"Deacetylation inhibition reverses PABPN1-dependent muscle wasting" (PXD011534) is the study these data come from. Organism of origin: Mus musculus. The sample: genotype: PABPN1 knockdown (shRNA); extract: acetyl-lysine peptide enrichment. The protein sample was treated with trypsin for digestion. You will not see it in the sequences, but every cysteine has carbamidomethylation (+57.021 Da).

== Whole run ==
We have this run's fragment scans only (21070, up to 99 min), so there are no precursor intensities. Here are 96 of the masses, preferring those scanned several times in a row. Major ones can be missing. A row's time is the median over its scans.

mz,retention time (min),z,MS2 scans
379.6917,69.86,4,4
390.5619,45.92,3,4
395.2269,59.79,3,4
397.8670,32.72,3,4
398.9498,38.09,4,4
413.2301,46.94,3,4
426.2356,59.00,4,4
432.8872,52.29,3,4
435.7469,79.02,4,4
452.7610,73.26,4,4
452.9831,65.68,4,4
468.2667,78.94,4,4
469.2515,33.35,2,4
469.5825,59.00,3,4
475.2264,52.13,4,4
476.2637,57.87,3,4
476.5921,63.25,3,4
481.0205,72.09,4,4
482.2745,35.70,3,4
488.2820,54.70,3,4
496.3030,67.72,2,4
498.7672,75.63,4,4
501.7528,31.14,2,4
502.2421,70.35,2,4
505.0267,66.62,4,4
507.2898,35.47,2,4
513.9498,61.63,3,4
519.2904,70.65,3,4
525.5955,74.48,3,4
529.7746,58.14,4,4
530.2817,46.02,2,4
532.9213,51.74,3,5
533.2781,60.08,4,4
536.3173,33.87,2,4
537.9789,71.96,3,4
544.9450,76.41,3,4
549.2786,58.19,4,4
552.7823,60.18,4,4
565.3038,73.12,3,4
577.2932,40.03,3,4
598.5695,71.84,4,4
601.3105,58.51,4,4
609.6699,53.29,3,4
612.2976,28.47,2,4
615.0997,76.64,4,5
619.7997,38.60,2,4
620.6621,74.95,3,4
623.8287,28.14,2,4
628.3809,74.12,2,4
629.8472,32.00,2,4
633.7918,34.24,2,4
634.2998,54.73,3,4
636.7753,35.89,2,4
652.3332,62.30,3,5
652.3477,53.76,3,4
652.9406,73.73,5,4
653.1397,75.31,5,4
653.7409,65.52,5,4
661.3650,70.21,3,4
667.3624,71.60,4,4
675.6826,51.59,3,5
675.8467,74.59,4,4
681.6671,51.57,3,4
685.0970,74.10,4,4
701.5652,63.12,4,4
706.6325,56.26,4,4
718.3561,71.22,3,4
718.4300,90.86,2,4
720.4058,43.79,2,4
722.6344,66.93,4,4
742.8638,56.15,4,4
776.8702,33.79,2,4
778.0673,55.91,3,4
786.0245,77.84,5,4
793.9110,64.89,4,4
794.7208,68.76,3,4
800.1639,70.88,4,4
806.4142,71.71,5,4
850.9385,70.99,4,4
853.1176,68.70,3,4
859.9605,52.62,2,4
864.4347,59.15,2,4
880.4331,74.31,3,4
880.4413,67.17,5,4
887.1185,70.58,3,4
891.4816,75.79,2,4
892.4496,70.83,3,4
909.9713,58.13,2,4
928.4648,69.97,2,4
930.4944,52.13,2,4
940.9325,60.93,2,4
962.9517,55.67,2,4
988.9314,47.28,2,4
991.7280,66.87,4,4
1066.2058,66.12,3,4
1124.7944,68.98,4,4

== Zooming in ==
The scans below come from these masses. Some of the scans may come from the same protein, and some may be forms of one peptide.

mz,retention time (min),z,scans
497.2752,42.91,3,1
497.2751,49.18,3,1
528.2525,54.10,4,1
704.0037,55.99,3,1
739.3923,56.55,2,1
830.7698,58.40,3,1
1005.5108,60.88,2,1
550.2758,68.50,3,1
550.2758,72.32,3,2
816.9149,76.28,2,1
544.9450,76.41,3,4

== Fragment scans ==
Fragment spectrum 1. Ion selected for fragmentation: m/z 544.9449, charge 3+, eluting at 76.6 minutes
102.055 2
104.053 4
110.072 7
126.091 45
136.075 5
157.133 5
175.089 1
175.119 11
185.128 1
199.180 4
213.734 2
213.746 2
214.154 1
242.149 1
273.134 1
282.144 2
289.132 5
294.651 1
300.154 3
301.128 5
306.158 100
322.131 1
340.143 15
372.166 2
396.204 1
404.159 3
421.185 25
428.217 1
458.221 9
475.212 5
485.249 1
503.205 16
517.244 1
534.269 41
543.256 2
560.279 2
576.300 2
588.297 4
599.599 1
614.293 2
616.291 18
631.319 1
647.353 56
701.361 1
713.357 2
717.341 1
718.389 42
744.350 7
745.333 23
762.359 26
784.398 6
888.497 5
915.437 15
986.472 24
Interpretation: MAHYLEK[Acetyl]ALLDMR, probability 0.99
From: Carnitine O-acetyltransferase (Crat, P47934)
Ions assigned: {"102.055": "Imm-E", "104.053": "Imm-M", "110.072": "Imm-H", "126.091": "Imm-K(ac)-NH3", "136.075": "Imm-Y", "157.133": "int AL-CO", "175.089": "a2", "175.119": "y1", "185.128": "int AL", "214.154": "int K[Acetyl]A-CO", "242.149": "int K[Acetyl]A", "273.134": "int HY-CO", "282.144": "int EK[Acetyl]-H2O", "289.132": "y2-NH3", "300.154": "int EK[Acetyl]", "301.128": "int HY", "306.158": "y2", "322.131": "b3-H2O", "340.143": "b3", "372.166": "int AHY", "404.159": "y3-NH3", "421.185": "y3", "458.221": "b7^2", "475.212": "a4", "485.249": "int AHYL", "503.205": "b4", "517.244": "y4-NH3", "534.269": "y4", "543.256": "int HYLE", "576.300": "int YLEK[Acetyl]", "588.297": "a5", "616.291": "b5", "647.353": "y5", "701.361": "y6-NH3", "717.341": "a6", "718.389": "y6", "745.333": "b6", "888.497": "y7", "915.437": "b7", "986.472": "b8"}

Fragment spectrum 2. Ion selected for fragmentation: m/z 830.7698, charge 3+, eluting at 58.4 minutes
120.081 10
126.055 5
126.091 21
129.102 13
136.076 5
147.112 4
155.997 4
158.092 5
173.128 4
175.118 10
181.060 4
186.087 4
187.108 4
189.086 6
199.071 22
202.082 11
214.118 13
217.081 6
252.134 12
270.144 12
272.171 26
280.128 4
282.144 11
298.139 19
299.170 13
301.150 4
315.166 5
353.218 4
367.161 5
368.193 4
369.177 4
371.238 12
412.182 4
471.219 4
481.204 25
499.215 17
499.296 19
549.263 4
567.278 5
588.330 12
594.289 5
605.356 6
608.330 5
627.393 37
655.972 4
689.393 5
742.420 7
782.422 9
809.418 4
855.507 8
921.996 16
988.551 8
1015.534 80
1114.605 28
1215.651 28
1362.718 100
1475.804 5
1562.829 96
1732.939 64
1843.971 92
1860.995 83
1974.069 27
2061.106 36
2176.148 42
Interpretation: ESVNSIQK[Acetyl]SIFTVCLDKQVPR, probability 0.99
From: Carnitine O-acetyltransferase (Crat, P47934)
Ions assigned: {"120.081": "Imm-F", "126.091": "Imm-K(ac)-NH3", "158.092": "y1-NH3", "175.118": "y1", "187.108": "int SV", "189.086": "a2", "199.071": "b2-H2O", "202.082": "int NS", "214.118": "int VN", "217.081": "b2", "272.171": "y2", "298.139": "b3-H2O", "299.170": "int QK[Acetyl]", "301.150": "int SVN", "315.166": "int NSI", "371.238": "y3", "412.182": "b4-H2O", "499.215": "b5-H2O", "499.296": "y4", "608.330": "y10^2", "627.393": "y5", "742.420": "y6", "855.507": "y7", "921.996": "y15-H2O^2", "1015.534": "y8", "1114.605": "y9", "1215.651": "y10", "1362.718": "y11", "1475.804": "y12", "1562.829": "y13", "1732.939": "y14", "1843.971": "y15-NH3", "1860.995": "y15", "1974.069": "y16", "2061.106": "y17"}

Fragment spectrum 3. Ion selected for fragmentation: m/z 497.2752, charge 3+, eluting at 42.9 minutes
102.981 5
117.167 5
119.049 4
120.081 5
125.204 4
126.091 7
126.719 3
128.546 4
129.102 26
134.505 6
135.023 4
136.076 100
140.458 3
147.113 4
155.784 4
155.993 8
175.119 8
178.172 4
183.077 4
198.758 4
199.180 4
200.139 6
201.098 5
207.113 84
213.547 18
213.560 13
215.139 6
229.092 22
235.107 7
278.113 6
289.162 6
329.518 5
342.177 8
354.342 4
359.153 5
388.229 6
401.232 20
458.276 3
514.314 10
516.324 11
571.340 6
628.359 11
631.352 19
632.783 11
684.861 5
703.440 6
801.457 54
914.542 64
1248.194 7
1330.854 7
Interpretation: AYNNLIK[Acetyl]DKVNR, probability 0.99
From: Carnitine O-acetyltransferase (Crat, P47934)
Ions assigned: {"126.091": "Imm-K(ac)-NH3", "136.076": "Imm-Y", "175.119": "y1", "201.098": "int NN-CO", "207.113": "a2", "229.092": "int NN", "235.107": "b2", "278.113": "int YN", "289.162": "y2", "342.177": "int NNL", "388.229": "y3", "401.232": "y6^2", "514.314": "y8^2", "516.324": "y4", "571.340": "y9^2", "628.359": "y10^2", "631.352": "y5", "801.457": "y6", "914.542": "y7"}

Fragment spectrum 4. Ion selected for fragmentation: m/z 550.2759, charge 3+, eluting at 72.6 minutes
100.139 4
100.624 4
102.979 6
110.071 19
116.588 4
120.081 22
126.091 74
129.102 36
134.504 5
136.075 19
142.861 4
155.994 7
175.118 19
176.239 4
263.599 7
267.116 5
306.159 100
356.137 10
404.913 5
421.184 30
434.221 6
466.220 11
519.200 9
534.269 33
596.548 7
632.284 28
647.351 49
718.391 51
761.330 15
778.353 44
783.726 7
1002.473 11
Relative to scan 1, this peptide measures about 15.99 Da heavier. The peaks in common include scan 1's y1, y2, y3, y4, y5 and y6. Moved by the same mass, divided by the ion's charge: that scan's b3 to 356.137, b4 to 519.200, b5 to 632.284, b6 to 761.330, b7^2 to 466.220.
Interpretation: M[Oxidation]AHYLEK[Acetyl]ALLDMR, probability 0.98
From: Carnitine O-acetyltransferase (Crat, P47934)
Ions assigned: {"110.071": "Imm-H", "126.091": "Imm-K(ac)-NH3", "136.075": "Imm-Y", "175.118": "y1", "306.159": "y2", "356.137": "b3", "421.184": "y3", "466.220": "b7^2", "519.200": "b4", "534.269": "y4", "632.284": "b5", "647.351": "y5", "718.391": "y6", "761.330": "b6", "1002.473": "b8"}

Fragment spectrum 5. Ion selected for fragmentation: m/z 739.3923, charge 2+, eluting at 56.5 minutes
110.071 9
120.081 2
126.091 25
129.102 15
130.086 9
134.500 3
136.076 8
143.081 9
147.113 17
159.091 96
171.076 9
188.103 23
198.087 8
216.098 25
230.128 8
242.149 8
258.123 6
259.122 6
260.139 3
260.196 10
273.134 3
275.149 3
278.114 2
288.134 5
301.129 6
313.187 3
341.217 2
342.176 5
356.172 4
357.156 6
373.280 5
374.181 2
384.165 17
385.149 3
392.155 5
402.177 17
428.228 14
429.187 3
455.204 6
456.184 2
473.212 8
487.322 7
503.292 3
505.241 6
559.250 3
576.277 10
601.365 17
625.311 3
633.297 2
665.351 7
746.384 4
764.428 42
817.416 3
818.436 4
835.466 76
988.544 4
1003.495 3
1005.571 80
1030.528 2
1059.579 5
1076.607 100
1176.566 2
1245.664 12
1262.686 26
Interpretation: NTWAK[Acetyl]AYNNLIK, probability 0.99
From: Carnitine O-acetyltransferase (Crat, P47934)
Ions assigned: {"126.091": "Imm-K(ac)-NH3", "129.102": "y1-H2O", "130.086": "y1-NH3", "136.076": "Imm-Y", "147.113": "y1", "159.091": "Imm-W", "188.103": "a2", "198.087": "b2-H2O", "216.098": "b2", "230.128": "int WA-CO", "242.149": "int AK[Acetyl]", "258.123": "int WA", "260.139": "int TW-CO", "260.196": "y2", "278.114": "int YN", "288.134": "int TW", "313.187": "int AK[Acetyl]A", "341.217": "int NLI", "342.176": "int NNL", "373.280": "y3", "374.181": "a3", "384.165": "b3-H2O", "385.149": "b3-NH3", "392.155": "int YNN", "402.177": "b3", "428.228": "int WAK[Acetyl]", "455.204": "b4-H2O", "456.184": "b4-NH3", "473.212": "b4", "487.322": "y4", "503.292": "y8^2", "505.241": "int YNNL", "601.365": "y5", "625.311": "b5-H2O", "764.428": "y6", "818.436": "y7-NH3", "835.466": "y7", "988.544": "y8-NH3", "1005.571": "y8", "1059.579": "y9-NH3", "1076.607": "y9", "1245.664": "y10-NH3", "1262.686": "y10"}

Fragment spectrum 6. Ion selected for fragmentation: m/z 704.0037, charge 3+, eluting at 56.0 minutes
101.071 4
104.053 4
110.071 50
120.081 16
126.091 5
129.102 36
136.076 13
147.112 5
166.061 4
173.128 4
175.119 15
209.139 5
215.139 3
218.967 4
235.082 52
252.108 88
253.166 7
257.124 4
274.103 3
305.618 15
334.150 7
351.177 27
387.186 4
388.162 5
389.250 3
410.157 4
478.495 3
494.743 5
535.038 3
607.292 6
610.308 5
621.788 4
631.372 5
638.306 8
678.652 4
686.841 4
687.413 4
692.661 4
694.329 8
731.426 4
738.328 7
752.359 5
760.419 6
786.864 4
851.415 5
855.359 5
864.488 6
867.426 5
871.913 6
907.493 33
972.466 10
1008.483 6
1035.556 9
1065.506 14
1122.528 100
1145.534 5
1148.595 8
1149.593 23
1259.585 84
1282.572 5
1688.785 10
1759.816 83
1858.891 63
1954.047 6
Interpretation: NHVAGQMLHGGGSK[Acetyl]FNSGNR, probability 0.99
From: Carnitine O-acetyltransferase (Crat, P47934)
Ions assigned: {"101.071": "Imm-Q", "104.053": "Imm-M", "110.071": "Imm-H", "120.081": "Imm-F", "126.091": "Imm-K(ac)-NH3", "175.119": "y1", "235.082": "b2-NH3", "252.108": "b2", "257.124": "int AGQ", "334.150": "b3-NH3", "351.177": "b3", "388.162": "int AGQM", "494.743": "b9^2", "607.292": "b6", "621.788": "y12-NH3^2", "686.841": "y13^2", "694.329": "y6", "738.328": "b7", "752.359": "y14^2", "851.415": "b8", "1008.483": "y9", "1065.506": "y10", "1122.528": "y11", "1259.585": "y12", "1688.785": "y16", "1759.816": "y17", "1858.891": "y18"}

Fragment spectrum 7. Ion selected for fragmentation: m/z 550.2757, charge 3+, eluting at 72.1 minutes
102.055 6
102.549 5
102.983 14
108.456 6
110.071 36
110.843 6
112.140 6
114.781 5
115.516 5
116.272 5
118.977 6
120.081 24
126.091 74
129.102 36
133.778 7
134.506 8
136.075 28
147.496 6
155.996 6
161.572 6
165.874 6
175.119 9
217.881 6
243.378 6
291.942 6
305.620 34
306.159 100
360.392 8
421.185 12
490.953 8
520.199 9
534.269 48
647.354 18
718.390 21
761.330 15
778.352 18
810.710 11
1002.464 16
The same precursor as scan 4 and at about the same time. Shared peaks include scan 4's b6, b8, y1, y2, y3, y4, y5 and y6.
Interpretation: M[Oxidation]AHYLEK[Acetyl]ALLDMR, probability 0.95
From: Carnitine O-acetyltransferase (Crat, P47934)
Ions assigned: {"102.055": "Imm-E", "110.071": "Imm-H", "126.091": "Imm-K(ac)-NH3", "136.075": "Imm-Y", "175.119": "y1", "306.159": "y2", "421.185": "y3", "534.269": "y4", "647.354": "y5", "718.390": "y6", "761.330": "b6", "1002.464": "b8"}

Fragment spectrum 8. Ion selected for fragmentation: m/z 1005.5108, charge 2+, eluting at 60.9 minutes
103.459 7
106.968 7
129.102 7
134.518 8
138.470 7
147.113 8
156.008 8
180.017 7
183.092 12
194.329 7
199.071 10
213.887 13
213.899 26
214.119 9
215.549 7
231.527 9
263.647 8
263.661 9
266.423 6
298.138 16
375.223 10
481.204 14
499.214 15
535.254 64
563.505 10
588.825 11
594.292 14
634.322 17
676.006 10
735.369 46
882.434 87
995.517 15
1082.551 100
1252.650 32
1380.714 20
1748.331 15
Against scan 2, this peptide measures about 480.28 Da lighter. Shifted by that mass: that scan's y5 to 147.113 (y1 here), y7 to 375.223 (y3 here), y8 to 535.254 (y4 here), y9 to 634.322 (y5 here), y10 to 735.369 (y6 here).
Interpretation: ESVNSIQK[Acetyl]SIFTVCLDK, probability 0.99
From: Carnitine O-acetyltransferase (Crat, P47934)
Ions assigned: {"129.102": "y1-H2O", "147.113": "y1", "199.071": "b2-H2O", "214.119": "int VN", "298.138": "b3-H2O", "375.223": "y3", "499.214": "b5-H2O", "535.254": "y4", "634.322": "y5", "735.369": "y6", "882.434": "y7", "995.517": "y8", "1082.551": "y9", "1252.650": "y10", "1380.714": "y11"}

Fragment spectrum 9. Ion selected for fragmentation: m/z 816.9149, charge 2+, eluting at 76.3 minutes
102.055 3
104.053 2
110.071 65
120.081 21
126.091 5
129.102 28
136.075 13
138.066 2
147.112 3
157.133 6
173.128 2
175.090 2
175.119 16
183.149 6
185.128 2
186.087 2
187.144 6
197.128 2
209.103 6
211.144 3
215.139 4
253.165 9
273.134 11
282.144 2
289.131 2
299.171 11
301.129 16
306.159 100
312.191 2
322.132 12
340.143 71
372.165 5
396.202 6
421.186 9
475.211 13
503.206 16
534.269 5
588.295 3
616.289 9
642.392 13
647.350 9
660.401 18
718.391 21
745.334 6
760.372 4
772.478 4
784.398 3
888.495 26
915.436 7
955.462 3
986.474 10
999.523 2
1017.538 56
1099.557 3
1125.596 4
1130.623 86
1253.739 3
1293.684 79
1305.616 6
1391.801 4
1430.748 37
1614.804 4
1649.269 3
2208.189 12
The same neutral mass as scan 1, in a different charge state and at about the same time. Recurring here: that scan's b8, y1, y2, y3, y4, y5, y6 and y7.
Interpretation: MAHYLEK[Acetyl]ALLDMR, probability 0.99
From: Carnitine O-acetyltransferase (Crat, P47934)
Ions assigned: {"102.055": "Imm-E", "104.053": "Imm-M", "110.071": "Imm-H", "126.091": "Imm-K(ac)-NH3", "136.075": "Imm-Y", "157.133": "int AL-CO", "175.090": "a2", "175.119": "y1", "185.128": "int AL", "209.103": "int AH", "273.134": "int HY-CO", "289.131": "y2-NH3", "301.129": "int HY", "306.159": "y2", "322.132": "b3-H2O", "340.143": "b3", "372.165": "int AHY", "421.186": "y3", "475.211": "a4", "503.206": "b4", "534.269": "y4", "588.295": "a5", "616.289": "b5", "647.350": "y5", "718.391": "y6", "745.334": "b6", "888.495": "y7", "915.436": "b7", "986.474": "b8", "999.523": "y8-H2O", "1017.538": "y8", "1099.557": "b9", "1130.623": "y9", "1293.684": "y10", "1430.748": "y11"}

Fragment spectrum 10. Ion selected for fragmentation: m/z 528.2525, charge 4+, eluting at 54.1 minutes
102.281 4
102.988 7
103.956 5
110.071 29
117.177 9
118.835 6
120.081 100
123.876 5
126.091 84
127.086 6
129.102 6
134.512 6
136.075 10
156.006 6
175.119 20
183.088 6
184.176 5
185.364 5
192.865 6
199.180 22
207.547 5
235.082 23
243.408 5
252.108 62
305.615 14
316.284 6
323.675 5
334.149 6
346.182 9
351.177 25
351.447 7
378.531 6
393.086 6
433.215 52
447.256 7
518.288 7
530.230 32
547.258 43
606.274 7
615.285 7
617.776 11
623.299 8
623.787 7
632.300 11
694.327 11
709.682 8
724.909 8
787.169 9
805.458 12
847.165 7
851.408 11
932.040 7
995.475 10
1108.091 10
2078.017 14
The same neutral mass as scan 6, at another charge, but 2 min earlier. Shared peaks include that scan's b2, b3, b8, y1 and y6.
Interpretation: NHVAGQMLHGGGSK[Acetyl]FNSGNR, probability 0.90
From: Carnitine O-acetyltransferase (Crat, P47934)
Ions assigned: {"110.071": "Imm-H", "120.081": "Imm-F", "126.091": "Imm-K(ac)-NH3", "175.119": "y1", "235.082": "b2-NH3", "252.108": "b2", "334.149": "b3-NH3", "346.182": "y3", "351.177": "b3", "433.215": "y4", "530.230": "y5-NH3", "547.258": "y5", "623.787": "b13^2", "694.327": "y6", "851.408": "b8"}

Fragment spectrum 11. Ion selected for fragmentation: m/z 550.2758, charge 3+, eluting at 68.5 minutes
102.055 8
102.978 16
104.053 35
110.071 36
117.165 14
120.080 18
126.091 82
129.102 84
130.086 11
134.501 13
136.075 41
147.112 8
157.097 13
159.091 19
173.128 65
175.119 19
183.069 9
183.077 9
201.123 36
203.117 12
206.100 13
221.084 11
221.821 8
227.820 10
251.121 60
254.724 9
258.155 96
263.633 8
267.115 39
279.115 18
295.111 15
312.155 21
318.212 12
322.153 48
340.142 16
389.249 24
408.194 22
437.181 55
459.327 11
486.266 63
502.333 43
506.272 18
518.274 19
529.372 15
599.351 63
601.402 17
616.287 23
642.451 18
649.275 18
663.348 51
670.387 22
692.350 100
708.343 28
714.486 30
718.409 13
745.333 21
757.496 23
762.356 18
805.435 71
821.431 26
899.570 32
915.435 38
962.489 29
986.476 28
Against scan 9, this peptide measures about 15.99 Da heavier. Recurring here: scan 9's b3, b5, b6, b7, b8 and y1. Shifted by that mass: that scan's y2 to 322.153, y3 to 437.181, y5 to 663.348.
Interpretation: MAHYLEK[Acetyl]ALLDM[Oxidation]R, probability 0.99
From: Carnitine O-acetyltransferase (Crat, P47934)
Ions assigned: {"102.055": "Imm-E", "104.053": "Imm-M", "110.071": "Imm-H", "126.091": "Imm-K(ac)-NH3", "136.075": "Imm-Y", "175.119": "y1", "258.155": "y2-CH4SO", "322.153": "y2", "340.142": "b3", "437.181": "y3", "486.266": "y4-CH4SO", "599.351": "y5-CH4SO", "616.287": "b5", "663.348": "y5", "670.387": "y6-CH4SO", "745.333": "b6", "915.435": "b7", "986.476": "b8"}

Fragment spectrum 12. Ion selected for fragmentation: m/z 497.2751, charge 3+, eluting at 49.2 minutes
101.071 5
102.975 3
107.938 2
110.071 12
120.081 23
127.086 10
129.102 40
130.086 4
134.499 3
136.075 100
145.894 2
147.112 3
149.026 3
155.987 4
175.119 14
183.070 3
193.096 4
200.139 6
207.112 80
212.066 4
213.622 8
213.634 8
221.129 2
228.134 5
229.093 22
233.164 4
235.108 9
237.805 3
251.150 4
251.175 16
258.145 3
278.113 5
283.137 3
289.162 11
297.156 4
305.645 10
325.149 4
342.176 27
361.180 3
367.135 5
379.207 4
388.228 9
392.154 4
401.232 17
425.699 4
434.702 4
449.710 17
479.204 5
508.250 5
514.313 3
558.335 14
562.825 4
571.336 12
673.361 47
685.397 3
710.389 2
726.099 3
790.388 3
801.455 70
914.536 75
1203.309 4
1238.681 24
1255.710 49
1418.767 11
The same precursor as scan 3, but 6 min later. A modification may sit on another residue here, which would move the fragments between the two sites. Recurring here: scan 3's y1, y2, y3, y6, y6^2, y7, y8^2 and y9^2.
Interpretation: AYNNLIKDK[Acetyl]VNR, probability 0.99
From: Carnitine O-acetyltransferase (Crat, P47934)
Ions assigned: {"136.075": "Imm-Y", "175.119": "y1", "200.139": "int NL-CO", "207.112": "a2", "228.134": "int NL", "229.093": "int NN", "235.108": "b2", "278.113": "int YN", "289.162": "y2", "342.176": "int NNL", "388.228": "y3", "392.154": "int YNN", "401.232": "y6^2", "514.313": "y8^2", "558.335": "y4", "562.825": "y9-NH3^2", "571.336": "y9^2", "673.361": "y5", "801.455": "y6", "914.536": "y7", "1238.681": "y10-NH3", "1255.710": "y10", "1418.767": "y11"}

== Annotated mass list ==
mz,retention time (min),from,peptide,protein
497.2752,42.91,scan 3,AYNNLIK[Acetyl]DKVNR,Crat
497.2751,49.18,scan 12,AYNNLIKDK[Acetyl]VNR,Crat
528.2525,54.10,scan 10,NHVAGQMLHGGGSK[Acetyl]FNSGNR,Crat
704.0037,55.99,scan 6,NHVAGQMLHGGGSK[Acetyl]FNSGNR,Crat
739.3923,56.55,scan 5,NTWAK[Acetyl]AYNNLIK,Crat
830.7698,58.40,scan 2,ESVNSIQK[Acetyl]SIFTVCLDKQVPR,Crat
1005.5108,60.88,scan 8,ESVNSIQK[Acetyl]SIFTVCLDK,Crat
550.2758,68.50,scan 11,MAHYLEK[Acetyl]ALLDM[Oxidation]R,Crat
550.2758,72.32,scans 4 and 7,M[Oxidation]AHYLEK[Acetyl]ALLDMR,Crat
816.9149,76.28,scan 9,MAHYLEK[Acetyl]ALLDMR,Crat
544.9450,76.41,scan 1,MAHYLEK[Acetyl]ALLDMR,Crat

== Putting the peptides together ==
- Scans 1, 2, 3, 4, 5, 6, 7, 8, 9, 10, 11 and 12: 6 peptides of Carnitine O-acetyltransferase (Crat, P47934). These scans cover residues 257-294, 302-321 and 603-615 of its 626 residues.